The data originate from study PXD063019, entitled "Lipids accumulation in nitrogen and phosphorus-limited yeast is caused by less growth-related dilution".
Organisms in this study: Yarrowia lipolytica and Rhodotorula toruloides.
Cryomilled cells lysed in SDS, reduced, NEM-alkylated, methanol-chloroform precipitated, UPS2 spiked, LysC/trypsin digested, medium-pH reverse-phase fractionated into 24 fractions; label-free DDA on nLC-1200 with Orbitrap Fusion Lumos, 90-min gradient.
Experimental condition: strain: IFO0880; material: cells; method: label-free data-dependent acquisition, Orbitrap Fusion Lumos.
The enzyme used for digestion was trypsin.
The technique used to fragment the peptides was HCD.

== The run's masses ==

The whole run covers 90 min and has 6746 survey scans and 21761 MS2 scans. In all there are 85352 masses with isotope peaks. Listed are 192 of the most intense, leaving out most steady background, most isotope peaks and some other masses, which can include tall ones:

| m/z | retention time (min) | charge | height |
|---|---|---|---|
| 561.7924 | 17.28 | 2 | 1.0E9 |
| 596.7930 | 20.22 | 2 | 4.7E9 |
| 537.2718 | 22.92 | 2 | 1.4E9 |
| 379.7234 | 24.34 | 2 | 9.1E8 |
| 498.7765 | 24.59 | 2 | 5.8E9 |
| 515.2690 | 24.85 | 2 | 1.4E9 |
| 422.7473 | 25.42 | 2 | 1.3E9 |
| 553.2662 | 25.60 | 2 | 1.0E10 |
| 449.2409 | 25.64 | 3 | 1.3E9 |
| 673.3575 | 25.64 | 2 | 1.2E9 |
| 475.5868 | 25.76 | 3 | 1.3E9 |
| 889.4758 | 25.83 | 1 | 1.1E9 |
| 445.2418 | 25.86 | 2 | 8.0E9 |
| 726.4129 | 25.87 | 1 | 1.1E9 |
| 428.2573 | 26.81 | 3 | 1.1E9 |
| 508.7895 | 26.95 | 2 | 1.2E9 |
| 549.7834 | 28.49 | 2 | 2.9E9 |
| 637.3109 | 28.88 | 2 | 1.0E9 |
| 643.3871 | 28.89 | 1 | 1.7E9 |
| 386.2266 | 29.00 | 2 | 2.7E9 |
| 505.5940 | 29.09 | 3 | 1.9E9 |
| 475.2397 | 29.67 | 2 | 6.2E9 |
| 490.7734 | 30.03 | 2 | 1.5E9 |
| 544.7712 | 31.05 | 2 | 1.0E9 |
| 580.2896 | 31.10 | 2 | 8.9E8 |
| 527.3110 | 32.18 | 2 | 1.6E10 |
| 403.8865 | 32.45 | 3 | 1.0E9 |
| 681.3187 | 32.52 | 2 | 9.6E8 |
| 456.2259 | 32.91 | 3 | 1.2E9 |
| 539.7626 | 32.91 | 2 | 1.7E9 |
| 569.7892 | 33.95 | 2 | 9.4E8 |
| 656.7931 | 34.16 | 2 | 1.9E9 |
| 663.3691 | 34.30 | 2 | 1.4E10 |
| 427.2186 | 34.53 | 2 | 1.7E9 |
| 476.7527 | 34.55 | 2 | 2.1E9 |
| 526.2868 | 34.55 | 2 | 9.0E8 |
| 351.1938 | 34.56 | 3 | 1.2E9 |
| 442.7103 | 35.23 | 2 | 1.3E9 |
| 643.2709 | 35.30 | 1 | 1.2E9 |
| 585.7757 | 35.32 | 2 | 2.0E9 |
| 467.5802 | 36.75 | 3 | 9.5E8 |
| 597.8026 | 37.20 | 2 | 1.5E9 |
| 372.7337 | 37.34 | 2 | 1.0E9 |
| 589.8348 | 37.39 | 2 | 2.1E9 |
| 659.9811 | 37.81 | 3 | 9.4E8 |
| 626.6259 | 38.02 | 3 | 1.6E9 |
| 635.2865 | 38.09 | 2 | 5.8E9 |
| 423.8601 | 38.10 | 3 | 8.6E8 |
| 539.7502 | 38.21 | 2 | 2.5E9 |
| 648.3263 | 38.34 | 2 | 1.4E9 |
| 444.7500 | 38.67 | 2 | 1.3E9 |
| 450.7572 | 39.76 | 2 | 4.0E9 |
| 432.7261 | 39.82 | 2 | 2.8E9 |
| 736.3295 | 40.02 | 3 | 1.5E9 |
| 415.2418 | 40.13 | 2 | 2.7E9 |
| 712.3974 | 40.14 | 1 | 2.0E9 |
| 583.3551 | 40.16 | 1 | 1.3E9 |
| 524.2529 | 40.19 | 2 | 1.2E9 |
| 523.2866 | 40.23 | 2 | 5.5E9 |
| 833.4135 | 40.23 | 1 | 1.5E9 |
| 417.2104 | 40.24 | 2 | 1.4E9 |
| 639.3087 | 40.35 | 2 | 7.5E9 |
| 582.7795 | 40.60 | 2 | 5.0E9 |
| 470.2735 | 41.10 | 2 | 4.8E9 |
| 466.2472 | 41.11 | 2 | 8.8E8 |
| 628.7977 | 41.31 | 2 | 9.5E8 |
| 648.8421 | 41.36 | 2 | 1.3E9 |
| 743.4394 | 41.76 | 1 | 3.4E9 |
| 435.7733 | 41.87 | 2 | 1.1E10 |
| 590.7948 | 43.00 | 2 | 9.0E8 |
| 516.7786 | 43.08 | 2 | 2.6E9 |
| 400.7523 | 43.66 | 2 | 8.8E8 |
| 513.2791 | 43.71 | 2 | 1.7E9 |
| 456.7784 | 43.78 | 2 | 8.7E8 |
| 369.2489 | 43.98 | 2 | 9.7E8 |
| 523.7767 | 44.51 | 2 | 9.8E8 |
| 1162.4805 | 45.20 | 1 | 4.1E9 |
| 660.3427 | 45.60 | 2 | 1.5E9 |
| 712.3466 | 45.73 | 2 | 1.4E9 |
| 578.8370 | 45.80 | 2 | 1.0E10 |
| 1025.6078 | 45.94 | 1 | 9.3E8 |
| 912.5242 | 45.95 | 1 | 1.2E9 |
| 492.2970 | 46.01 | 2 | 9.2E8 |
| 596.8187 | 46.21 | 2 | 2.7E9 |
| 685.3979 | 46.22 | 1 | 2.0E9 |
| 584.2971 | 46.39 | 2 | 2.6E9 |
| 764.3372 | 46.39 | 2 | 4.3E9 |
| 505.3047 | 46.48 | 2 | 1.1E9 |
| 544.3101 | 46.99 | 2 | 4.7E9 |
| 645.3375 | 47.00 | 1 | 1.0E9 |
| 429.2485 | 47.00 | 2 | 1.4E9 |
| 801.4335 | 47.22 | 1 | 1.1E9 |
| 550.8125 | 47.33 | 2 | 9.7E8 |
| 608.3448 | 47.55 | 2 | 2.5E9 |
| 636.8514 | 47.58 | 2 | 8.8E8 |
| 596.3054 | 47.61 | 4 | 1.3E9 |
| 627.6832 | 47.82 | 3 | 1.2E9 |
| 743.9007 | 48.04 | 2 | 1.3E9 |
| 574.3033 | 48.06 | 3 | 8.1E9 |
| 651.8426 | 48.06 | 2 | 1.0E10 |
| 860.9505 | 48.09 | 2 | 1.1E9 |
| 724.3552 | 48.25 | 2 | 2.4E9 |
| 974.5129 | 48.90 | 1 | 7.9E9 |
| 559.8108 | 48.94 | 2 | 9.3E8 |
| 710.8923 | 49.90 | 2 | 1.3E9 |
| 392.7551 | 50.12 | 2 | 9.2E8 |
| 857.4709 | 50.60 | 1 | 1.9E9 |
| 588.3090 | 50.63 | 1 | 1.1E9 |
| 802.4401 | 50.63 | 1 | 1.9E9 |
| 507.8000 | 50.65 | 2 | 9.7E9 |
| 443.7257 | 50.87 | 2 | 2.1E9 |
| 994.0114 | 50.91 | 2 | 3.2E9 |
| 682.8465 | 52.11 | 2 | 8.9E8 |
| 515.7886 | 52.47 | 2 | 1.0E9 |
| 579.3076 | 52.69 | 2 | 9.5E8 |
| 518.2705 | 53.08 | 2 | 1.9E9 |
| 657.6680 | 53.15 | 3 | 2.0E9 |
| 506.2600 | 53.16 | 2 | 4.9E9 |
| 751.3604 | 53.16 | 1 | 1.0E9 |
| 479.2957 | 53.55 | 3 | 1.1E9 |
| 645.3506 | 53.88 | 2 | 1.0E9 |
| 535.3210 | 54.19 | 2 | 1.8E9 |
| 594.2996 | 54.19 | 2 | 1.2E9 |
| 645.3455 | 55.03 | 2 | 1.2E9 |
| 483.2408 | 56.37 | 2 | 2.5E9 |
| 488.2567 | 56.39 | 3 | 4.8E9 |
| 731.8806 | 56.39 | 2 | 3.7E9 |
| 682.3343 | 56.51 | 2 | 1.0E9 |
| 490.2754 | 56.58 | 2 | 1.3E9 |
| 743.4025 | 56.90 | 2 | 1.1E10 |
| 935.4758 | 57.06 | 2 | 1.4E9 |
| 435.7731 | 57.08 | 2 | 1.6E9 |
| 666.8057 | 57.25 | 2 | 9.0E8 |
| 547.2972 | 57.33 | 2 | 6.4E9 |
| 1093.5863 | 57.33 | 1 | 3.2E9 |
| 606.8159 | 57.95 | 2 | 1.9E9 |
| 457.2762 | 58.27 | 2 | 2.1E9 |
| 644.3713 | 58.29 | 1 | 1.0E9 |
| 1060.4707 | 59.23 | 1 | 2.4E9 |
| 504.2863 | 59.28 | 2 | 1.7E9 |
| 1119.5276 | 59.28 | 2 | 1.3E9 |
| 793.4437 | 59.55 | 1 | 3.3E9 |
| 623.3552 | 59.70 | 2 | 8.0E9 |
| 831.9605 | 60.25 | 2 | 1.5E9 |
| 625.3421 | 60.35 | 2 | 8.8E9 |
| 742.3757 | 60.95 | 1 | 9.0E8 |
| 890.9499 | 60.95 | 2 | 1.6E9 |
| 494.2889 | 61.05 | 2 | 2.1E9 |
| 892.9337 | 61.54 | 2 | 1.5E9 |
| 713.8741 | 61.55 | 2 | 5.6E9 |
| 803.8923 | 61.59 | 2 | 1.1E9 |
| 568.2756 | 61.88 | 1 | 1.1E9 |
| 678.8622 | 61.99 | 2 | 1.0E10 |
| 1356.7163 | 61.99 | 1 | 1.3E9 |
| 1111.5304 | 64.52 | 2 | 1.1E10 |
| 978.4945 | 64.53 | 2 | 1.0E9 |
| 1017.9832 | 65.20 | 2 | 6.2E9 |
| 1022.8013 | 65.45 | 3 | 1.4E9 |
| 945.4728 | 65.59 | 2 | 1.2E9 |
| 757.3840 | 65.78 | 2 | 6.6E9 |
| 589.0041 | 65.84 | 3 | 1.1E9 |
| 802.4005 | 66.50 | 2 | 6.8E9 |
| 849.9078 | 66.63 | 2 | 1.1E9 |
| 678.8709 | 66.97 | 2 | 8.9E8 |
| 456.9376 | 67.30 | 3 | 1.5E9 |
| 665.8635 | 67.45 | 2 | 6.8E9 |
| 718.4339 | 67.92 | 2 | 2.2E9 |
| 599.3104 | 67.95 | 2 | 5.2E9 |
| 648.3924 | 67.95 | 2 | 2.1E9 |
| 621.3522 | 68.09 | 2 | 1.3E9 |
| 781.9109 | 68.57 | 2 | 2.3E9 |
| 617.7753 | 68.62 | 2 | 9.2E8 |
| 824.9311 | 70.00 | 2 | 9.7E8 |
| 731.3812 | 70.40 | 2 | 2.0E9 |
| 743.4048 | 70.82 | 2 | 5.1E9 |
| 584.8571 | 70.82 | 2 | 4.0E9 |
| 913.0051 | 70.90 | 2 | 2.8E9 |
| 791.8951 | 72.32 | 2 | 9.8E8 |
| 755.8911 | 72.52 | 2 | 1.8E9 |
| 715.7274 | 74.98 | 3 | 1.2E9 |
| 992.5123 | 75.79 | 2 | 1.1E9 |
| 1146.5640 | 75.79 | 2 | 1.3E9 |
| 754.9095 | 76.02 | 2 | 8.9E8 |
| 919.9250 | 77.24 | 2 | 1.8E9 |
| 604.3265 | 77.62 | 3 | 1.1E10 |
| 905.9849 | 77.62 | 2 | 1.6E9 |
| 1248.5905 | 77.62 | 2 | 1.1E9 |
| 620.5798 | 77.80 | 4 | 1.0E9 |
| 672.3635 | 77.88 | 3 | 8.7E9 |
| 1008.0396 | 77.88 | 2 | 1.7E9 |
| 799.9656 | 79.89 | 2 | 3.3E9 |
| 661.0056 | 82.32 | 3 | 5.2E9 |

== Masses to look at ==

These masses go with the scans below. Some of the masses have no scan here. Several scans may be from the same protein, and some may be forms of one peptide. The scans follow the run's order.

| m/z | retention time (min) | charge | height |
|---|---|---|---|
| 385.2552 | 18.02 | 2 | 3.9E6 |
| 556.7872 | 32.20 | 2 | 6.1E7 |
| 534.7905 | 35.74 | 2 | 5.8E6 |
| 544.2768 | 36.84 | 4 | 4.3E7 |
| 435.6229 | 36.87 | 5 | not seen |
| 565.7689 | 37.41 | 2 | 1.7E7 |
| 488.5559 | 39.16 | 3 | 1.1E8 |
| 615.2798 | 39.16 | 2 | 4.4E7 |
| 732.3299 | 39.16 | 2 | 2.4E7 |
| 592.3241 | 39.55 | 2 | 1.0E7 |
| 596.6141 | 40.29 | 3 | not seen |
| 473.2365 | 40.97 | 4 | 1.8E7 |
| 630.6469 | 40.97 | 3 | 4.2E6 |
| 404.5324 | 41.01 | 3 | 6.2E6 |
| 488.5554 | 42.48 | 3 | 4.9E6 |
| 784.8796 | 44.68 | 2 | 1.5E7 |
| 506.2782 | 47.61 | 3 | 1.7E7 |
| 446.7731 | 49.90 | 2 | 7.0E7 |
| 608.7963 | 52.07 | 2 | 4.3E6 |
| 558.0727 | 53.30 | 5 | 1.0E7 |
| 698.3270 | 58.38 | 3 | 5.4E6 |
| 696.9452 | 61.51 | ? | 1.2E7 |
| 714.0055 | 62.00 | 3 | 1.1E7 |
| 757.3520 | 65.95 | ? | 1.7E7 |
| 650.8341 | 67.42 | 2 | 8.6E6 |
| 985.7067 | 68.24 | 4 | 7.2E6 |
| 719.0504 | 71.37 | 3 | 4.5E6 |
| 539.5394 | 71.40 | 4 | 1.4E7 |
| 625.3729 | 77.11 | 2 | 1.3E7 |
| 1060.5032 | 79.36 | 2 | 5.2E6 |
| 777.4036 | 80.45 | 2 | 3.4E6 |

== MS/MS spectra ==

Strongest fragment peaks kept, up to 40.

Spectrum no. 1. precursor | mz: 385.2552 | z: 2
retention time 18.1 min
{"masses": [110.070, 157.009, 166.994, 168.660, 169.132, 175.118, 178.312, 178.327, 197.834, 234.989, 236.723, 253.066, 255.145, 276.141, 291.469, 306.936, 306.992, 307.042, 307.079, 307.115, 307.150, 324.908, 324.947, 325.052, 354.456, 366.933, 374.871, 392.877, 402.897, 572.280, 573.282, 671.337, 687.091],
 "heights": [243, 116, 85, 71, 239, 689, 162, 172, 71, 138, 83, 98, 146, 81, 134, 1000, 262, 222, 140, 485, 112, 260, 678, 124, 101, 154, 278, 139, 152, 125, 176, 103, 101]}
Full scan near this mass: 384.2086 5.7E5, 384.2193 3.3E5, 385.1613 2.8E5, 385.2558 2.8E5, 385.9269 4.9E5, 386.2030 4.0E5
Candidate: no reliable match

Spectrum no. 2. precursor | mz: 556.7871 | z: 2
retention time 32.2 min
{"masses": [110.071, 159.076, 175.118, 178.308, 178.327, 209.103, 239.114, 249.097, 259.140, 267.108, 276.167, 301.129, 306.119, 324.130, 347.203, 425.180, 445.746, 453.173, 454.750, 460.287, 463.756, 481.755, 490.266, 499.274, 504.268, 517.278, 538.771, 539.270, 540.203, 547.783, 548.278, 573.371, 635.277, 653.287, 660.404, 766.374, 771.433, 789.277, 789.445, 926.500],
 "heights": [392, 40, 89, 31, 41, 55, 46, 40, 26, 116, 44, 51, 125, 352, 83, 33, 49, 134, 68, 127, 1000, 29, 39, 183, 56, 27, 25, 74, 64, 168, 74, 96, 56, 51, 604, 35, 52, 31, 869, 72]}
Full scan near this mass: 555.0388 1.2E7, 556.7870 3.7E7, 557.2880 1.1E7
Candidate: unidentified

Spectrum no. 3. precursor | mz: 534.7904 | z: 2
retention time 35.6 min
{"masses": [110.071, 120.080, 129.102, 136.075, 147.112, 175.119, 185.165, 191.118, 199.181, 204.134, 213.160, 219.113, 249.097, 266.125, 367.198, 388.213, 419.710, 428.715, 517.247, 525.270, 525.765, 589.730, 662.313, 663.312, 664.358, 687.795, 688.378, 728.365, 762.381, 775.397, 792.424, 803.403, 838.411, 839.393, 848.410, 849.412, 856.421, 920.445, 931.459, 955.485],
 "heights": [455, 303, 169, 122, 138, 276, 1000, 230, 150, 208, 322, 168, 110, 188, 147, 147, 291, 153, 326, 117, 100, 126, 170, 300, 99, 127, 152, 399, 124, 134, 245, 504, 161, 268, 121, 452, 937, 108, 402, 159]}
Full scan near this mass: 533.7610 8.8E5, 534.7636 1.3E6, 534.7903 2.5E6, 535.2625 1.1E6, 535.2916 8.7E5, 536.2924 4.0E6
Candidate: LVQTM(ox)LYGK
Conf.: firm, 99%
Next best: none
Source protein: RHTO0S12e05578g1_1 (RHTO0S_12e05578g, A0A061B9C9)
Ion assignments:
* 129.102 = y1-H2O
* 136.075 = immonium Y
* 147.112 = y1
* 185.165 = a2
* 204.134 = y2
* 213.160 = b2
* 367.198 = y3
* 419.710 = y7-H2O^2
* 428.715 = y7^2
* 728.365 = y6
* 792.424 = y7-CH4SO
* 838.411 = y7-H2O
* 839.393 = y7-NH3
* 856.421 = y7
* 955.485 = y8

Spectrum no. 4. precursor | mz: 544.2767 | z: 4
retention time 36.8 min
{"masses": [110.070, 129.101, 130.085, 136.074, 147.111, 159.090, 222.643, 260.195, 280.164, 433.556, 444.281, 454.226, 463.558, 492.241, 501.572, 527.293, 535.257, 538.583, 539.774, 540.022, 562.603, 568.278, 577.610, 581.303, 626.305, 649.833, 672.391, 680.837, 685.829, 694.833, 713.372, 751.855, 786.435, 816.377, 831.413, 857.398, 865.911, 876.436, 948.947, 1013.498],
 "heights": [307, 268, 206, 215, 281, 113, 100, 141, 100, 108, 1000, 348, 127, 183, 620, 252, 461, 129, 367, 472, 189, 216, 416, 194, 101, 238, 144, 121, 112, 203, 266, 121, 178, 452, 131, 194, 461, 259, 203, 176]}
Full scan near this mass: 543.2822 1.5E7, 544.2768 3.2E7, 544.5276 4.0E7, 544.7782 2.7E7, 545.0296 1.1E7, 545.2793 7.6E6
Candidate: QRLEWYHHTHNEVPSLK
Conf.: firm, 99%
Next best: none
Source protein: RHTO0S12e05578g1_1 (RHTO0S_12e05578g, A0A061B9C9)
Ion assignments:
* 110.070 = immonium H
* 129.101 = y1-H2O
* 130.085 = y1-NH3
* 136.074 = immonium Y
* 147.111 = y1
* 159.090 = immonium W
* 222.643 = y4^2
* 260.195 = y2
* 433.556 = y11^3
* 444.281 = y4
* 463.558 = b10^3
* 501.572 = b11^3
* 527.293 = b4
* 539.774 = parent-H2O^4
* 540.022 = parent-NH3^4
* 577.610 = b13^3
* 581.303 = y10^2
* 626.305 = b9^2
* 649.833 = y11^2
* 672.391 = y6
* 685.829 = b10-H2O^2
* 694.833 = b10^2
* 713.372 = b5
* 751.855 = b11^2
* 786.435 = y7
* 816.377 = b12^2
* 857.398 = b13-NH3^2
* 865.911 = b13^2
* 876.436 = b6
* 948.947 = b15-H2O^2
* 1013.498 = b7

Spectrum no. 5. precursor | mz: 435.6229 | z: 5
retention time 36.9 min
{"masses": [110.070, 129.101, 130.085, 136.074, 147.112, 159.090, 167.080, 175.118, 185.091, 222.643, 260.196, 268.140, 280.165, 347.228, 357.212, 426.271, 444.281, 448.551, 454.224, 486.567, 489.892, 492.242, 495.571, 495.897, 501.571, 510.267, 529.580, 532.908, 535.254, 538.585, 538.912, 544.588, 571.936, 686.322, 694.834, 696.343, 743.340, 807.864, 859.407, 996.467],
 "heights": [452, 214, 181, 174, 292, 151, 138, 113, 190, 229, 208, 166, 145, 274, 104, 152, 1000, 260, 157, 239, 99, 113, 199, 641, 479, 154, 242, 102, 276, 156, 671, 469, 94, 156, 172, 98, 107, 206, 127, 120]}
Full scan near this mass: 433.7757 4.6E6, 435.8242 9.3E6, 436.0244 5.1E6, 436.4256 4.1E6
The same neutral mass as scan 4, in a different charge state and at about the same time. The peaks in common include scan 4's b10^2, b11^3, y1, y2, y4 and y4^2.
Candidate: QRLEWYHHTHNEVPSLK
Conf.: good, 90%
Next best: none
Source protein: RHTO0S12e05578g1_1 (RHTO0S_12e05578g, A0A061B9C9)
Ion assignments:
* 110.070 = immonium H
* 129.101 = y1-H2O
* 130.085 = y1-NH3
* 136.074 = immonium Y
* 147.112 = y1
* 159.090 = immonium W
* 167.080 = internal PS-H2O
* 185.091 = internal PS
* 222.643 = y4^2
* 260.196 = y2
* 268.140 = b2-NH3
* 347.228 = y3
* 426.271 = y4-H2O
* 444.281 = y4
* 501.571 = b11^3
* 510.267 = b4-NH3
* 544.588 = b12^3
* 686.322 = b10-NH3^2
* 694.834 = b10^2
* 696.343 = b5-NH3
* 743.340 = b11-NH3^2
* 807.864 = b12-NH3^2
* 859.407 = b6-NH3
* 996.467 = b7-NH3

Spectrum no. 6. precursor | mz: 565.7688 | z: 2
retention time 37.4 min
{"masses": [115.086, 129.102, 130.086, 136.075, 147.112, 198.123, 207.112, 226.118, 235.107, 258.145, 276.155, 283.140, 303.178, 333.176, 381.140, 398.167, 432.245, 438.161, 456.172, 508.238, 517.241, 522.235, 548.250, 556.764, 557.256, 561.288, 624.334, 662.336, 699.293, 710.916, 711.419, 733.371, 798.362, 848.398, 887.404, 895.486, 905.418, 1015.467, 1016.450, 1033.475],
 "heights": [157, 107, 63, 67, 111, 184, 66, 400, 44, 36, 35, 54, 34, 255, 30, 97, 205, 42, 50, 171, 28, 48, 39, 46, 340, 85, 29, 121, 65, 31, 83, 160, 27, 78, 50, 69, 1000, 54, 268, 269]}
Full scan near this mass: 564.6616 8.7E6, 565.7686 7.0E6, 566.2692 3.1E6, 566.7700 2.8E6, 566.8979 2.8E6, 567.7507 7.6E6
Candidate: PQGDATEVGEK
Conf.: firm, 99%
Next best: none
Source protein: BY PROTMAP: gi|472586765|gb|EMS24284.1| ABC metal ion transporter, putative [Rhodosporidium toruloides NP11] gi|647398178|emb|CDR41822.1| RHTO0S06e06766g1_1 [Rhodosporidium toruloides] (FGENESH: predicted gene_3.451, A0A0K3C8S5)
Ion assignments:
* 129.102 = y1-H2O
* 130.086 = y1-NH3
* 147.112 = y1
* 198.123 = a2
* 226.118 = b2
* 258.145 = y2-H2O
* 276.155 = y2
* 283.140 = b3
* 333.176 = y3
* 381.140 = b4-NH3
* 398.167 = b4
* 432.245 = y4
* 508.238 = y10-H2O^2
* 517.241 = y10^2
* 556.764 = parent-H2O^2
* 557.256 = parent-NH3^2
* 561.288 = y5
* 662.336 = y6
* 699.293 = b7
* 733.371 = y7
* 798.362 = b8
* 848.398 = y8
* 887.404 = y9-H2O
* 905.418 = y9
* 1015.467 = y10-H2O
* 1016.450 = y10-NH3
* 1033.475 = y10

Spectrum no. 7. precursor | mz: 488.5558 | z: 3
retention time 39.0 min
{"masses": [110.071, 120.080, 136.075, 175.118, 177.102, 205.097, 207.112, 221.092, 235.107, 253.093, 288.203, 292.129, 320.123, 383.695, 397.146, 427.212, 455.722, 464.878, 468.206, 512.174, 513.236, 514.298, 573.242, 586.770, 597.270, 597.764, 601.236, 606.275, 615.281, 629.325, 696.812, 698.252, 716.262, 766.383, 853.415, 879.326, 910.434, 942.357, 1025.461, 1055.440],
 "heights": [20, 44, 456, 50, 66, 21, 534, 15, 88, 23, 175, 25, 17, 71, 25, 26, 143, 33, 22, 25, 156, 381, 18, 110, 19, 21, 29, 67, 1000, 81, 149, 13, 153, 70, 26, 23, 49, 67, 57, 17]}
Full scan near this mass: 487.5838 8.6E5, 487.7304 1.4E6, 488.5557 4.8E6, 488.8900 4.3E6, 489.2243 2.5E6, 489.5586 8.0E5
Candidate: AYGFDGSHDPEIR
Conf.: firm, 99%
Next best: none
Source protein: Peptidase family M1-domain containing protein (AAT19DRAFT_11011, A0A2S9ZYN5)
Ion assignments:
* 110.071 = immonium H
* 120.080 = immonium F
* 136.075 = immonium Y
* 175.118 = y1
* 177.102 = internal GF-CO
* 205.097 = internal GF
* 207.112 = a2
* 221.092 = internal YG
* 235.107 = b2
* 253.093 = internal HD
* 288.203 = y2
* 292.129 = b3
* 320.123 = internal GFD
* 383.695 = y6^2
* 397.146 = internal DGSH
* 427.212 = y7^2
* 455.722 = y8^2
* 464.878 = y12^3
* 513.236 = y9^2
* 514.298 = y4
* 586.770 = y10^2
* 606.275 = y11-H2O^2
* 615.281 = y11^2
* 629.325 = y5
* 696.812 = y12^2
* 766.383 = y6
* 853.415 = y7
* 910.434 = y8
* 1025.461 = y9

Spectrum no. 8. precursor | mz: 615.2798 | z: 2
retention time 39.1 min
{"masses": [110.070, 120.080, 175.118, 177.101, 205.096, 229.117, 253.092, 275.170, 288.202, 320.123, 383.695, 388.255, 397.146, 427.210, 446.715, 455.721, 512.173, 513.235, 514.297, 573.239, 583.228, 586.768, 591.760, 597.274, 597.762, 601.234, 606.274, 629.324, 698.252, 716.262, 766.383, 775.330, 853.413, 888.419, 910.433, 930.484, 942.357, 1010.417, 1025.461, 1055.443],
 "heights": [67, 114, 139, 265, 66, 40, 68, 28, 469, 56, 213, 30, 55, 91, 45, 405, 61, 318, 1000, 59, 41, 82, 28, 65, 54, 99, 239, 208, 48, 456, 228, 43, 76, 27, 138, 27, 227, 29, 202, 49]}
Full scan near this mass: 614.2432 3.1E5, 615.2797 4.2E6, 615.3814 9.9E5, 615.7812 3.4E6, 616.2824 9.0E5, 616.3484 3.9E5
Relative to scan 7, the neutral mass is about 234.10 Da lighter. The two peak together, so the shorter may have broken off the longer in the ion source. Recurring here: scan 7's y6^2, y7, y7^2, y8, y8^2, y9, y9^2 and y10^2.
Candidate: GFDGSHDPEIR
Conf.: firm, 99%
Next best: none
Source protein: Peptidase family M1-domain containing protein (AAT19DRAFT_11011, A0A2S9ZYN5)
Ion assignments:
* 110.070 = immonium H
* 120.080 = immonium F
* 175.118 = y1
* 177.101 = a2
* 205.096 = b2
* 253.092 = internal HD
* 288.202 = y2
* 320.123 = b3
* 383.695 = y6^2
* 397.146 = internal DGSH
* 427.210 = y7^2
* 446.715 = y8-H2O^2
* 455.721 = y8^2
* 513.235 = y9^2
* 514.297 = y4
* 573.239 = a6
* 583.228 = b6-H2O
* 586.768 = y10^2
* 601.234 = b6
* 606.274 = parent-H2O^2
* 629.324 = y5
* 698.252 = b7-H2O
* 716.262 = b7
* 766.383 = y6
* 853.413 = y7
* 910.433 = y8
* 942.357 = b9
* 1025.461 = y9
* 1055.443 = b10

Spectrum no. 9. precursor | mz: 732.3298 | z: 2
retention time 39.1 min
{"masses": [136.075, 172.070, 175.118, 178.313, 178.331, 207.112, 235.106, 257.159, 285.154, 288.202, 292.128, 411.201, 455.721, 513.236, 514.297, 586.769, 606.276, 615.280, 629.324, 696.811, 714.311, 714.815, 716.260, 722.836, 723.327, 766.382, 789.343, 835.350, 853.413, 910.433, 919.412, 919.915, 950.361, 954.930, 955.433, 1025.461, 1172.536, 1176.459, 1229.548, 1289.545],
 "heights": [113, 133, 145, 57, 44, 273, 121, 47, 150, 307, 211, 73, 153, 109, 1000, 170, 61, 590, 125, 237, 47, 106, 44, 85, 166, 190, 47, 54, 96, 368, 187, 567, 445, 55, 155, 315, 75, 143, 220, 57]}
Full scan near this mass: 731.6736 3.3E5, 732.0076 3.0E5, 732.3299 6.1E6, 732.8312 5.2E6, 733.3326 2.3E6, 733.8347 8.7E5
Same neutral mass as scan 7, in a different charge state and at about the same time. Shared peaks include scan 7's y7, y8, y8^2, y9, y9^2, y10^2, y11^2 and y12^2.
Candidate: AYGFDGSHDPEIR
Conf.: firm, 99%
Next best: none
Source protein: Peptidase family M1-domain containing protein (AAT19DRAFT_11011, A0A2S9ZYN5)
Ion assignments:
* 136.075 = immonium Y
* 175.118 = y1
* 207.112 = a2
* 235.106 = b2
* 288.202 = y2
* 292.128 = b3
* 455.721 = y8^2
* 513.236 = y9^2
* 514.297 = y4
* 586.769 = y10^2
* 606.276 = y11-H2O^2
* 615.280 = y11^2
* 629.324 = y5
* 696.811 = y12^2
* 723.327 = parent-H2O^2
* 766.382 = y6
* 853.413 = y7
* 910.433 = y8
* 950.361 = b9
* 1025.461 = y9
* 1172.536 = y10
* 1176.459 = b11
* 1229.548 = y11
* 1289.545 = b12

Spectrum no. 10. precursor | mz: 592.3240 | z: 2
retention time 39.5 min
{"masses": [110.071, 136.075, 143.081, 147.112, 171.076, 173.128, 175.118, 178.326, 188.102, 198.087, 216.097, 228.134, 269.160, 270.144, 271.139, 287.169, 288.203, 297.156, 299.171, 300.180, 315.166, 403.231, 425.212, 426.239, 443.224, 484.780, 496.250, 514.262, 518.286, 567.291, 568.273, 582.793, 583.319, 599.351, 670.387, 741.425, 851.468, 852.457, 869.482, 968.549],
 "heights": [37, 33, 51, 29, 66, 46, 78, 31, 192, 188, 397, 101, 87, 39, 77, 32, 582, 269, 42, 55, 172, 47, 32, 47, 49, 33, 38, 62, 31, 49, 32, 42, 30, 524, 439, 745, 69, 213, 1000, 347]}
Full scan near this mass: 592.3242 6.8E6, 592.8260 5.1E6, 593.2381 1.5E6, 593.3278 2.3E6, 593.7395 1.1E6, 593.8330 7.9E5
Candidate: NTVQAAPVDIR
Conf.: firm, 99%
Next best: none
Source protein: Actin-related protein 2 (FGENESH: predicted gene_11.37, A0A0K3CMH8)
Ion assignments:
* 143.081 = internal AA
* 175.118 = y1
* 188.102 = a2
* 198.087 = b2-H2O
* 216.097 = b2
* 228.134 = internal VQ
* 271.139 = internal QAA
* 287.169 = a3
* 288.203 = y2
* 297.156 = b3-H2O
* 299.171 = internal VQA
* 300.180 = y5^2
* 315.166 = b3
* 403.231 = y3
* 425.212 = b4-H2O
* 426.239 = y8-H2O^2
* 443.224 = b4
* 484.780 = y9^2
* 496.250 = b5-H2O
* 514.262 = b5
* 567.291 = b6-H2O
* 568.273 = b6-NH3
* 583.319 = parent-H2O^2
* 599.351 = y5
* 670.387 = y6
* 741.425 = y7
* 851.468 = y8-H2O
* 852.457 = y8-NH3
* 869.482 = y8
* 968.549 = y9

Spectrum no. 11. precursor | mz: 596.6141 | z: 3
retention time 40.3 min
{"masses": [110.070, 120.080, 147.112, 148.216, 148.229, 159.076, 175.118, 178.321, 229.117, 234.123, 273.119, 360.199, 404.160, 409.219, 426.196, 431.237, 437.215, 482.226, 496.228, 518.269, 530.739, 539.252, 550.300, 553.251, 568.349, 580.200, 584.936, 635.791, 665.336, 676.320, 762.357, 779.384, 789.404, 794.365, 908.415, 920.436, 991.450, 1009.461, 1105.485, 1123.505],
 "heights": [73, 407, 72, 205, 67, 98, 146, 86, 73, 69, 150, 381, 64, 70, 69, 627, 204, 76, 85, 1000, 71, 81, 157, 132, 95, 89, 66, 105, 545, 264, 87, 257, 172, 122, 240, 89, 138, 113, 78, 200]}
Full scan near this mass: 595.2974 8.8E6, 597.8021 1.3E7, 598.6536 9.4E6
Candidate: LDAHIDEGGTNFSAGQR
Conf.: firm, 99%
Next best: none
Source protein: BY PROTMAP: gi|472586765|gb|EMS24284.1| ABC metal ion transporter, putative [Rhodosporidium toruloides NP11] gi|647398178|emb|CDR41822.1| RHTO0S06e06766g1_1 [Rhodosporidium toruloides] (FGENESH: predicted gene_3.451, A0A0K3C8S5)
Ion assignments:
* 110.070 = immonium H
* 120.080 = immonium F
* 159.076 = internal GT
* 175.118 = y1
* 229.117 = b2
* 273.119 = internal GTN
* 360.199 = y3
* 409.219 = a4
* 426.196 = b8^2
* 431.237 = y4
* 437.215 = b4
* 496.228 = b10-H2O^2
* 518.269 = y5
* 550.300 = b5
* 553.251 = b11-H2O^2
* 635.791 = b12^2
* 665.336 = b6
* 676.320 = y13^2
* 762.357 = y7-NH3
* 779.384 = y7
* 794.365 = b7
* 908.415 = b9
* 920.436 = y9-NH3
* 991.450 = b10-H2O
* 1009.461 = b10
* 1105.485 = b11-H2O
* 1123.505 = b11

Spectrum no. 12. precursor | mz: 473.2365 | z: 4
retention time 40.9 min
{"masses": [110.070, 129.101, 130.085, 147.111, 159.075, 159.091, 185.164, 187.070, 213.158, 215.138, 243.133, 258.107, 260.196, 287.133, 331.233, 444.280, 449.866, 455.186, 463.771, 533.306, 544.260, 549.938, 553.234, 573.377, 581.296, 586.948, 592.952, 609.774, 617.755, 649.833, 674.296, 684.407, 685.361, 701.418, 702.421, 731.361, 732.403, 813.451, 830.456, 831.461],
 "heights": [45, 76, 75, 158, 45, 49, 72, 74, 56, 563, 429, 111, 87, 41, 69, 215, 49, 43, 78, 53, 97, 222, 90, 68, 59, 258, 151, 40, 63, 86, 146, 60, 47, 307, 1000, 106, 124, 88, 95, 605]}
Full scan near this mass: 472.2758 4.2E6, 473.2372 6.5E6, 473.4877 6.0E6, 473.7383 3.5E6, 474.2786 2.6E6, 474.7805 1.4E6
Relative to scan 4, this peptide measures about 284.16 Da lighter. Recurring here: that scan's y1, y2, y4 and y11^2. Shifted by that mass, divided by the ion's charge: scan 4's b4 to 243.133 (b2 here), b11^2 to 609.774 (b9^2 here), b12^2 to 674.296 (b10^2 here).
Candidate: LEWYHHTHNEVPSLK
Conf.: firm, 99%
Next best: none
Source protein: RHTO0S12e05578g1_1 (RHTO0S_12e05578g, A0A061B9C9)
Ion assignments:
* 110.070 = immonium H
* 129.101 = y1-H2O
* 130.085 = y1-NH3
* 147.111 = y1
* 159.091 = immonium W
* 215.138 = a2
* 243.133 = b2
* 260.196 = y2
* 444.280 = y4
* 449.866 = b10^3
* 549.938 = y13^3
* 592.952 = y14^3
* 609.774 = b9^2
* 649.833 = y11^2
* 674.296 = b10^2
* 731.361 = y12^2

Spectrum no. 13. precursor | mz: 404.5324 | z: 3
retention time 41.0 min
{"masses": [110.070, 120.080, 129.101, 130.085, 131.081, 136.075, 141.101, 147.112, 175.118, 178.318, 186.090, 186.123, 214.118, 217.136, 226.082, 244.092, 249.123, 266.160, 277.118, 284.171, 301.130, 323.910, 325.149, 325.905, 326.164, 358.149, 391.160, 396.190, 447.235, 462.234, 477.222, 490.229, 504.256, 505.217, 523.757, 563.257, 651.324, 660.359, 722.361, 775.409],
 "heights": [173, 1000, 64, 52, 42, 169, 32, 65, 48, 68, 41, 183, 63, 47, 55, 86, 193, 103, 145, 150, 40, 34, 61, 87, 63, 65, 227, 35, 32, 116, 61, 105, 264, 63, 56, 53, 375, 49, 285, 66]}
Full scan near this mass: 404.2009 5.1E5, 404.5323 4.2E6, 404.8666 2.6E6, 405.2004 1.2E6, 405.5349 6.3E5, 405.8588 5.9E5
Candidate: FENVAFGYHK
Conf.: firm, 99%
Next best: none
Source protein: Iron-sulfur clusters transporter ATM1, mitochondrial (FGENESH: predicted gene_6.477, A0A0K3CD79)
Ion assignments:
* 110.070 = immonium H
* 120.080 = immonium F
* 129.101 = y1-H2O
* 130.085 = y1-NH3
* 136.075 = immonium Y
* 147.112 = y1
* 186.123 = internal NV-CO
* 214.118 = internal NV
* 226.082 = internal EN-H2O
* 244.092 = internal EN
* 249.123 = a2
* 266.160 = y2-H2O
* 277.118 = b2
* 284.171 = y2
* 301.130 = internal YH
* 326.164 = y5^2
* 358.149 = internal GYH
* 391.160 = b3
* 447.235 = y3
* 462.234 = a4
* 490.229 = b4
* 504.256 = y4
* 505.217 = internal FGYH
* 523.757 = y9-H2O^2
* 651.324 = y5
* 722.361 = y6

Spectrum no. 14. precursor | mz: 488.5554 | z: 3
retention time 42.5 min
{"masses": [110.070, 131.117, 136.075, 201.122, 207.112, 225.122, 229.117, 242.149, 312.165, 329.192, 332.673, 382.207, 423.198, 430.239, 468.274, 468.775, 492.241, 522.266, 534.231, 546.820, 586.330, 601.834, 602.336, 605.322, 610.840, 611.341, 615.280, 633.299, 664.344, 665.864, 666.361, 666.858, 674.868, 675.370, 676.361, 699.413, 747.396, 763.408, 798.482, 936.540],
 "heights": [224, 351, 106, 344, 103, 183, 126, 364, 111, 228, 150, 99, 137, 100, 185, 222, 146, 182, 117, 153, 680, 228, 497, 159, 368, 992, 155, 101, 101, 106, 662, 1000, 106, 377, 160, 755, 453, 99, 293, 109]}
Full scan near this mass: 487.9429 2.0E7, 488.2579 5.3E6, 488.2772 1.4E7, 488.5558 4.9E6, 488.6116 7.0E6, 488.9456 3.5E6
Candidate: AYGFDGSHDPEIR
Conf.: tentative, 60%
Next best: none
Source protein: Peptidase family M1-domain containing protein (AAT19DRAFT_11011, A0A2S9ZYN5), if the peptide is right
Ion assignments:
* 110.070 = immonium H
* 136.075 = immonium Y
* 207.112 = a2
* 615.280 = y11^2
Apparently also in the isolation window: LQEGVHVIVGTPGR, charge 3, m/z 487.94; its peaks: b2 242.149, y3 329.192, y4 430.239, y6 586.330, b6 664.344, y7 699.413, b7 763.408, y8 798.482

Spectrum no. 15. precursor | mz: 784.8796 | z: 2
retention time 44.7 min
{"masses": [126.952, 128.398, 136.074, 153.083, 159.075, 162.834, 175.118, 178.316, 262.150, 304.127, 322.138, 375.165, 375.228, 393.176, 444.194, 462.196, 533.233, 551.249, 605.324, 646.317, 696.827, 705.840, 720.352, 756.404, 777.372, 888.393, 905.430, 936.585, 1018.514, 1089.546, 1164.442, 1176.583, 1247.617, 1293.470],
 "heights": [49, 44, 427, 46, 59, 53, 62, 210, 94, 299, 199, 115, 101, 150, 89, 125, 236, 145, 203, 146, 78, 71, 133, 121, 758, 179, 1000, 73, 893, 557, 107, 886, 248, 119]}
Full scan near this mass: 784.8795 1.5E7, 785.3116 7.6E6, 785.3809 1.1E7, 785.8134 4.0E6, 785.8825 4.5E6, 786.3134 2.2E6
Candidate: GTYASAIQGDTELSR
Conf.: firm, 99%
Next best: none
Source protein: BY PROTMAP: gi|472586765|gb|EMS24284.1| ABC metal ion transporter, putative [Rhodosporidium toruloides NP11] gi|647398178|emb|CDR41822.1| RHTO0S06e06766g1_1 [Rhodosporidium toruloides] (FGENESH: predicted gene_3.451, A0A0K3C8S5)
Ion assignments:
* 136.074 = immonium Y
* 159.075 = b2
* 175.118 = y1
* 262.150 = y2
* 304.127 = b3-H2O
* 322.138 = b3
* 375.165 = b4-H2O
* 393.176 = b4
* 462.196 = b5-H2O
* 533.233 = b6-H2O
* 551.249 = b6
* 605.324 = y5
* 646.317 = b7-H2O
* 705.840 = y13^2
* 720.352 = y6
* 777.372 = y7
* 905.430 = y8
* 1018.514 = y9
* 1089.546 = y10
* 1176.583 = y11
* 1247.617 = y12

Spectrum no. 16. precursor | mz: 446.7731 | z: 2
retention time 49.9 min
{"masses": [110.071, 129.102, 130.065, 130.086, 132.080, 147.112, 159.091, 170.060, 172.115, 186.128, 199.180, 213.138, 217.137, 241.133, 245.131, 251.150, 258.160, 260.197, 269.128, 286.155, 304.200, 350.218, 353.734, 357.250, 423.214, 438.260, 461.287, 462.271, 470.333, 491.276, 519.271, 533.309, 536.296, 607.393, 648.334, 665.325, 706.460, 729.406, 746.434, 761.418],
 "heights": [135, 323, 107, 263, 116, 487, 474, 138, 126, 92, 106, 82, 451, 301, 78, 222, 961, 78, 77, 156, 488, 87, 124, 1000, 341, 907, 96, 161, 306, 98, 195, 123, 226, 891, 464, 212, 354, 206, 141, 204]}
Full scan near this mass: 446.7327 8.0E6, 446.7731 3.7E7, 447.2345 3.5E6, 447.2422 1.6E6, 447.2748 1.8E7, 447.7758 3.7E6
Candidate: WVHLPLK
Conf.: firm, 99%
Next best: none
Source protein: RHTO0S12e05578g1_1 (RHTO0S_12e05578g, A0A061B9C9)
Ion assignments:
* 110.071 = immonium H
* 129.102 = y1-H2O
* 130.086 = y1-NH3
* 147.112 = y1
* 159.091 = immonium W
* 251.150 = internal HL
* 258.160 = a2
* 260.197 = y2
* 286.155 = b2
* 304.200 = y5^2
* 350.218 = internal VHL
* 353.734 = y6^2
* 357.250 = y3
* 423.214 = b3
* 438.260 = parent-NH3^2
* 461.287 = internal HLPL
* 470.333 = y4
* 536.296 = b4
* 607.393 = y5
* 706.460 = y6
* 746.434 = b6
Apparently also in the isolation window: MLDAPFAK, charge 2, m/z 446.73; its peaks: b2 245.131, y4 462.271, y5 533.309, y6 648.334, y7 761.418

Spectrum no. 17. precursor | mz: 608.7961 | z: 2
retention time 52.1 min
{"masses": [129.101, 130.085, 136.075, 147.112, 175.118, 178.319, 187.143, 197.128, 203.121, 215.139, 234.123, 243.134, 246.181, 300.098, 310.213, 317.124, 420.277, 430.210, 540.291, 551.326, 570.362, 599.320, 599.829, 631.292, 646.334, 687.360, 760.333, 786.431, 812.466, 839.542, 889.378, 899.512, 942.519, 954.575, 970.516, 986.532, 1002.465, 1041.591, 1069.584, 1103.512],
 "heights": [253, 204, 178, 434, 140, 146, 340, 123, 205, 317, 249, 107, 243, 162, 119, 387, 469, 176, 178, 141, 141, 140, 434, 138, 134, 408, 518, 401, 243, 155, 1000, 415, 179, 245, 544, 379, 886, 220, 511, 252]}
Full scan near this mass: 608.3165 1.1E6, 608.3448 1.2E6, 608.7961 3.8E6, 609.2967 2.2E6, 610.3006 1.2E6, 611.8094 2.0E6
Candidate: LTIEEEC(nem)VR
Conf.: firm, 98%
Next best: none
Source protein: RHTO0S13e03466g1_1 (RHTO0S_13e03466g, A0A061BAF9)
Ion assignments:
* 175.118 = y1
* 187.143 = a2
* 197.128 = b2-H2O
* 215.139 = b2
* 310.213 = b3-H2O
* 631.292 = y4
* 760.333 = y5
* 889.378 = y6
* 1002.465 = y7
* 1103.512 = y8

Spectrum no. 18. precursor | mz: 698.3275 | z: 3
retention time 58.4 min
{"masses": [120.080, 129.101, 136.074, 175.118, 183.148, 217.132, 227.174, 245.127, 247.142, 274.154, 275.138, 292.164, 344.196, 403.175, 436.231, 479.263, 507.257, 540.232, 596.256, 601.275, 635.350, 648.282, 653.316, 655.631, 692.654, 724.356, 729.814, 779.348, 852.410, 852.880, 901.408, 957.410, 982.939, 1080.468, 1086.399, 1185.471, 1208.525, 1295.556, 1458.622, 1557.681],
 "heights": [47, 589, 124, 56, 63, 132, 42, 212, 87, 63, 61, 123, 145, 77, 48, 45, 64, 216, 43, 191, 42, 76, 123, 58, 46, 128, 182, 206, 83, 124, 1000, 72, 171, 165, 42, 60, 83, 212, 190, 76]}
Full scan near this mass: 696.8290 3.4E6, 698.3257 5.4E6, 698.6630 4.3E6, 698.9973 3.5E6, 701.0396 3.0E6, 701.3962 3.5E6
Candidate: KYPFVYSQC(nem)QAIHC(nem)R
Conf.: firm, 99%
Next best: none
Source protein: Peptidase family M1-domain containing protein (AAT19DRAFT_11011, A0A2S9ZYN5)
Ion assignments:
* 120.080 = immonium F
* 136.074 = immonium Y
* 175.118 = y1
* 217.132 = internal PF-CO
* 245.127 = internal PF
* 247.142 = internal FV
* 274.154 = b2-H2O
* 275.138 = b2-NH3
* 292.164 = b2
* 344.196 = internal PFV
* 403.175 = y2
* 507.257 = b8^2
* 540.232 = y3
* 596.256 = y8-NH3^2
* 601.275 = y13^3
* 635.350 = b5
* 648.282 = y9^2
* 653.316 = y4
* 655.631 = y14^3
* 692.654 = parent-NH3^3
* 724.356 = y5
* 729.814 = y10^2
* 779.348 = y11^2
* 852.410 = y6
* 852.880 = y12^2
* 901.408 = y13^2
* 982.939 = y14^2
* 1080.468 = y7
* 1208.525 = y8
* 1295.556 = y9
* 1458.622 = y10
* 1557.681 = y11

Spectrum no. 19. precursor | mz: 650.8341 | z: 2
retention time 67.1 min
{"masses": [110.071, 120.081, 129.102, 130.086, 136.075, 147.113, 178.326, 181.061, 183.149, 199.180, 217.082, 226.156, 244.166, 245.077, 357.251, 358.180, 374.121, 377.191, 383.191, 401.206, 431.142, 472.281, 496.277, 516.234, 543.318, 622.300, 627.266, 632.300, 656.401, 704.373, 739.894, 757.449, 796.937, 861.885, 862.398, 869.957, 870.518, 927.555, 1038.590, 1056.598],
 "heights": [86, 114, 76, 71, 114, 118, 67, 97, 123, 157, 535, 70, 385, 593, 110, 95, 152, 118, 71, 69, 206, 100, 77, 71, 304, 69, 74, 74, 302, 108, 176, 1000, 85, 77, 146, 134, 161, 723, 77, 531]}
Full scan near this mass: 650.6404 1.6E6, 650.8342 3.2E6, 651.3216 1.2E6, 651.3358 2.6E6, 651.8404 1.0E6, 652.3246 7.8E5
Candidate: DEEGLTLADLPK
Conf.: firm, 99%
Next best: none
Source protein: RHTO0S13e03466g1_1 (RHTO0S_13e03466g, A0A061BAF9)
Ion assignments:
* 129.102 = y1-H2O
* 130.086 = y1-NH3
* 147.113 = y1
* 217.082 = a2
* 226.156 = y2-H2O
* 244.166 = y2
* 245.077 = b2
* 357.251 = y3
* 374.121 = b3
* 401.206 = internal EGLT
* 431.142 = b4
* 472.281 = y4
* 543.318 = y5
* 627.266 = b6-H2O
* 656.401 = y6
* 757.449 = y7
* 927.555 = y9
* 1038.590 = y10-H2O
* 1056.598 = y10

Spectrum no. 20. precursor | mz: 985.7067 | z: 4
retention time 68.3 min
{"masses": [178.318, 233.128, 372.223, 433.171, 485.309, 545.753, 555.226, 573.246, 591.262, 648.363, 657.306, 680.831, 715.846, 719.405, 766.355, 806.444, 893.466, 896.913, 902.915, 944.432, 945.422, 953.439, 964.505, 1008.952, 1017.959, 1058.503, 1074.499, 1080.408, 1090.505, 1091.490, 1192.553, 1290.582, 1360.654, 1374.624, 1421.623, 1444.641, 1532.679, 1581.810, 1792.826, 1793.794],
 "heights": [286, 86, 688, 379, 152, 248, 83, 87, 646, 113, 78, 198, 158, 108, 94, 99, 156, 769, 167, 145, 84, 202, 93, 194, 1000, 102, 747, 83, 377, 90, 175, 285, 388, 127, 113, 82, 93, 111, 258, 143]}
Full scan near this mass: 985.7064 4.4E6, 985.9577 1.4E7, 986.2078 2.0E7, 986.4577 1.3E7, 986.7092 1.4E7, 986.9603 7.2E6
Candidate: not identified

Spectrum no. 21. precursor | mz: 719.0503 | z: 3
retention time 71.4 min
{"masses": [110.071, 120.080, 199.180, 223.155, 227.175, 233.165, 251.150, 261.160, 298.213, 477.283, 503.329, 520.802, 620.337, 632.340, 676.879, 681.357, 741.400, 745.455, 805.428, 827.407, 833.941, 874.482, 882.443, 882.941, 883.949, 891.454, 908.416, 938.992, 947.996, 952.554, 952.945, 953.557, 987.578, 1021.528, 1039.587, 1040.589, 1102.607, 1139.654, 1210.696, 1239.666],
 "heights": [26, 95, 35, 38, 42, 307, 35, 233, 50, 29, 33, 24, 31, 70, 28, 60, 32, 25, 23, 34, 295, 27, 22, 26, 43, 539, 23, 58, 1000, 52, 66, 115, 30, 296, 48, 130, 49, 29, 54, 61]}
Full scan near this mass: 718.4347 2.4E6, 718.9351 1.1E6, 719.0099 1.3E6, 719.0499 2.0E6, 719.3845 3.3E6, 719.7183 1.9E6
Candidate: IFIDGQELHDIELESLRK
Conf.: firm, 99%
Next best: none
Source protein: Iron-sulfur clusters transporter ATM1, mitochondrial (FGENESH: predicted gene_6.477, A0A0K3CD79)
Ion assignments:
* 110.071 = immonium H
* 120.080 = immonium F
* 223.155 = internal LH-CO
* 233.165 = a2
* 251.150 = internal LH
* 261.160 = b2
* 503.329 = y4
* 620.337 = y10^2
* 676.879 = y11^2
* 681.357 = y17^3
* 741.400 = y12^2
* 745.455 = y6
* 805.428 = y13^2
* 833.941 = y14^2
* 882.443 = y15-H2O^2
* 882.941 = y15-NH3^2
* 891.454 = y15^2
* 938.992 = y16-H2O^2
* 947.996 = y16^2
* 987.578 = y8
* 1021.528 = y17^2
* 1102.607 = y9
* 1239.666 = y10

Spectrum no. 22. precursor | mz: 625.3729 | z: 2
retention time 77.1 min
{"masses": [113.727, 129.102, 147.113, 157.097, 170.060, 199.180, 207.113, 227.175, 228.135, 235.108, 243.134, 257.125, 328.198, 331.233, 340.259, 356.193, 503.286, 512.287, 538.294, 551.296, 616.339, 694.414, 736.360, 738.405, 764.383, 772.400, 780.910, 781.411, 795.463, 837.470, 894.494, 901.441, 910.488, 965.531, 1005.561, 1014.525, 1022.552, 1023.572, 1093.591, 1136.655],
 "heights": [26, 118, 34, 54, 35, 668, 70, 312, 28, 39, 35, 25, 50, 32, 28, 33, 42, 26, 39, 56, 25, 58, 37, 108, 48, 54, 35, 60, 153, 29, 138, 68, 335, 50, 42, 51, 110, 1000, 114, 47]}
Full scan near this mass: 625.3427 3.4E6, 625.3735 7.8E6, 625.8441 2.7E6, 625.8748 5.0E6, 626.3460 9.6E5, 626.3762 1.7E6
Candidate: LILDTSYLAIK
Conf.: firm, 99%
Next best: none
Source protein: Peptidase family M1-domain containing protein (AAT19DRAFT_11011, A0A2S9ZYN5)
Ion assignments:
* 129.102 = y1-H2O
* 147.113 = y1
* 199.180 = a2
* 227.175 = b2
* 331.233 = y3
* 340.259 = b3
* 503.286 = y9-H2O^2
* 512.287 = y9^2
* 694.414 = y6
* 795.463 = y7
* 910.488 = y8
* 1005.561 = y9-H2O
* 1023.572 = y9
* 1136.655 = y10
Apparently also in the isolation window: GVAGAGVLSLYDK, charge 2, m/z 625.34; its peaks: b2 157.097, b3 228.135, b5 356.193, y6 738.405, y7 837.470, y8 894.494, y9 965.531, y10 1022.552, y11 1093.591

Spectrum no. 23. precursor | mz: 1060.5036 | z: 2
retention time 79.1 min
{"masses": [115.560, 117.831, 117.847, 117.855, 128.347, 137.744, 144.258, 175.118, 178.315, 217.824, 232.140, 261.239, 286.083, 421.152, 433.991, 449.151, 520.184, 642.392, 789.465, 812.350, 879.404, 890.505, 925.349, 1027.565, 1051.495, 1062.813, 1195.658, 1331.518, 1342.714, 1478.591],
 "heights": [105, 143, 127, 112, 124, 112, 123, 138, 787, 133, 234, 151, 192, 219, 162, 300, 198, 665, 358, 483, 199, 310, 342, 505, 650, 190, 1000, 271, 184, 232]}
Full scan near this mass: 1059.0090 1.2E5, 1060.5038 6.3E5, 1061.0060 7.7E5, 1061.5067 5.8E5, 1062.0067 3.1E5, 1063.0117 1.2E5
Candidate: C(nem)GYAGSNFPAHTFPSIIGR
Conf.: firm, 99%
Next best: none
Source protein: Actin-related protein 2 (FGENESH: predicted gene_11.37, A0A0K3CMH8)
Ion assignments:
* 175.118 = y1
* 232.140 = y2
* 286.083 = b2
* 421.152 = a3
* 449.151 = b3
* 520.184 = b4
* 642.392 = y6
* 789.465 = y7
* 890.505 = y8
* 925.349 = b8
* 1027.565 = y9
* 1051.495 = parent-H2O^2
* 1195.658 = y11
* 1342.714 = y12

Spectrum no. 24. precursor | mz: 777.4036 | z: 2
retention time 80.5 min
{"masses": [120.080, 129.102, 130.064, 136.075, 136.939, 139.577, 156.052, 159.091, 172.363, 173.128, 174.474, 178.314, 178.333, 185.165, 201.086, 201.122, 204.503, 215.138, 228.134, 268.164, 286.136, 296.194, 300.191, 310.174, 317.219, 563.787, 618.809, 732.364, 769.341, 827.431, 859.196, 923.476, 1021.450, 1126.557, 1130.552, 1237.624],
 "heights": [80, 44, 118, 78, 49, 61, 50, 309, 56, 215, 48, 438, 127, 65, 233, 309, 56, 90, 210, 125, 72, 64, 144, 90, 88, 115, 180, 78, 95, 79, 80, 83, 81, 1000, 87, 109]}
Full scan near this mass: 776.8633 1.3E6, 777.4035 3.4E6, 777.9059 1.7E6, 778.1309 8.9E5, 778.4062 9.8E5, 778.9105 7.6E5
Candidate: SLVQPFLDNMVYK
Conf.: fair, 80%
Next best: none
Source protein: RHTO0S12e05578g1_1 (RHTO0S_12e05578g, A0A061B9C9), if the peptide is right
Ion assignments:
* 120.080 = immonium F
* 129.102 = y1-H2O
* 136.075 = immonium Y
* 173.128 = a2
* 201.122 = b2
* 228.134 = internal VQ
* 300.191 = b3
* 310.174 = y2
* 563.787 = y9^2
* 618.809 = y10-H2O^2
* 769.341 = y6
* 1126.557 = y9

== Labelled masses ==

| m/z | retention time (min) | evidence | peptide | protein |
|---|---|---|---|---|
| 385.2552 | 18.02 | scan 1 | unassigned | - |
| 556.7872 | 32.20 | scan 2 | unassigned | - |
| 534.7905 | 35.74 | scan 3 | LVQTM(ox)LYGK | RHTO0S12e05578g1_1 (A0A061B9C9) |
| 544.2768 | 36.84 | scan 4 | QRLEWYHHTHNEVPSLK | RHTO0S12e05578g1_1 (A0A061B9C9) |
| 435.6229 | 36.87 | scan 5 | QRLEWYHHTHNEVPSLK | RHTO0S12e05578g1_1 (A0A061B9C9) |
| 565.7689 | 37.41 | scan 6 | PQGDATEVGEK | BY PROTMAP: gi|472586765|gb|EMS24284.1| ABC metal ion transporter, putative [Rhodosporidium toruloides NP11] gi|647398178|emb|CDR41822.1| RHTO0S06e06766g1_1 [Rhodosporidium toruloides] (A0A0K3C8S5) |
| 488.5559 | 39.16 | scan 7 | AYGFDGSHDPEIR | Peptidase family M1-domain containing protein (A0A2S9ZYN5) |
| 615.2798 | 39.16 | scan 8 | GFDGSHDPEIR | Peptidase family M1-domain containing protein (A0A2S9ZYN5) |
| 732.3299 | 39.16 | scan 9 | AYGFDGSHDPEIR | Peptidase family M1-domain containing protein (A0A2S9ZYN5) |
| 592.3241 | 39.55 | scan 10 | NTVQAAPVDIR | Actin-related protein 2 (A0A0K3CMH8) |
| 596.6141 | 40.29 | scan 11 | LDAHIDEGGTNFSAGQR | BY PROTMAP: gi|472586765|gb|EMS24284.1| ABC metal ion transporter, putative [Rhodosporidium toruloides NP11] gi|647398178|emb|CDR41822.1| RHTO0S06e06766g1_1 [Rhodosporidium toruloides] (A0A0K3C8S5) |
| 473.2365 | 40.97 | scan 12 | LEWYHHTHNEVPSLK | RHTO0S12e05578g1_1 (A0A061B9C9) |
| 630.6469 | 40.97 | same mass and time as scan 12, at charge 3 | LEWYHHTHNEVPSLK | RHTO0S12e05578g1_1 (A0A061B9C9) |
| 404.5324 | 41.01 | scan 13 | FENVAFGYHK | Iron-sulfur clusters transporter ATM1, mitochondrial (A0A0K3CD79) |
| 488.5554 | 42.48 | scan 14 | AYGFDGSHDPEIR (uncertain) | Peptidase family M1-domain containing protein (A0A2S9ZYN5), if the peptide is right |
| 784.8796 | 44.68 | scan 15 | GTYASAIQGDTELSR | BY PROTMAP: gi|472586765|gb|EMS24284.1| ABC metal ion transporter, putative [Rhodosporidium toruloides NP11] gi|647398178|emb|CDR41822.1| RHTO0S06e06766g1_1 [Rhodosporidium toruloides] (A0A0K3C8S5) |
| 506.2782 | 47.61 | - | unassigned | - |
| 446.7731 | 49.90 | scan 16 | WVHLPLK | RHTO0S12e05578g1_1 (A0A061B9C9) |
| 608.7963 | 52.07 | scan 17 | LTIEEEC(nem)VR | RHTO0S13e03466g1_1 (A0A061BAF9) |
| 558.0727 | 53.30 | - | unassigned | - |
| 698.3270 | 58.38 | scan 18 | KYPFVYSQC(nem)QAIHC(nem)R | Peptidase family M1-domain containing protein (A0A2S9ZYN5) |
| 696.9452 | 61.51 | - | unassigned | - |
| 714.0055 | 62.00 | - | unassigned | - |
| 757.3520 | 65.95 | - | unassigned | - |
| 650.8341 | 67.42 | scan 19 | DEEGLTLADLPK | RHTO0S13e03466g1_1 (A0A061BAF9) |
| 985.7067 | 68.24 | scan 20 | unassigned | - |
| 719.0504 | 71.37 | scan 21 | IFIDGQELHDIELESLRK | Iron-sulfur clusters transporter ATM1, mitochondrial (A0A0K3CD79) |
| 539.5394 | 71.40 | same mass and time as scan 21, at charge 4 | IFIDGQELHDIELESLRK | Iron-sulfur clusters transporter ATM1, mitochondrial (A0A0K3CD79) |
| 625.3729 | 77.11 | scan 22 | LILDTSYLAIK | Peptidase family M1-domain containing protein (A0A2S9ZYN5) |
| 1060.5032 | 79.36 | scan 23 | C(nem)GYAGSNFPAHTFPSIIGR | Actin-related protein 2 (A0A0K3CMH8) |
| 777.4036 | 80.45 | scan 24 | SLVQPFLDNMVYK (uncertain) | RHTO0S12e05578g1_1 (A0A061B9C9), if the peptide is right |

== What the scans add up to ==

- Scans 3, 4, 5, 12 and 16: 4 peptides of RHTO0S12e05578g1_1 (RHTO0S_12e05578g, A0A061B9C9). These scans cover residues 76-92, 97-105 and 221-227 of its 229 residues. Scan 24 may belong here too.
- Scans 6, 11 and 15: 3 peptides of BY PROTMAP: gi|472586765|gb|EMS24284.1| ABC metal ion transporter, putative [Rhodosporidium toruloides NP11] gi|647398178|emb|CDR41822.1| RHTO0S06e06766g1_1 [Rhodosporidium toruloides] (FGENESH: predicted gene_3.451, A0A0K3C8S5). These scans cover residues 802-812, 898-912 and 1471-1487 of its 1611 residues.
- Scans 7, 8, 9, 18 and 22: 4 peptides of Peptidase family M1-domain containing protein (AAT19DRAFT_11011, A0A2S9ZYN5). These scans cover residues 55-65, 134-148 and 545-557 of its 636 residues. Scan 14 may belong here too.
- Scans 10 and 23: 2 peptides of Actin-related protein 2 (FGENESH: predicted gene_11.37, A0A0K3CMH8). These scans cover residues 19-37 and 285-295 of its 394 residues.
- Scans 13 and 21: 2 peptides of Iron-sulfur clusters transporter ATM1, mitochondrial (FGENESH: predicted gene_6.477, A0A0K3CD79). These scans cover residues 506-515 and 561-578 of its 764 residues.
- Scans 17 and 19: 2 peptides of RHTO0S13e03466g1_1 (RHTO0S_13e03466g, A0A061BAF9). These scans cover residues 800-808 and 1097-1108 of its 1604 residues.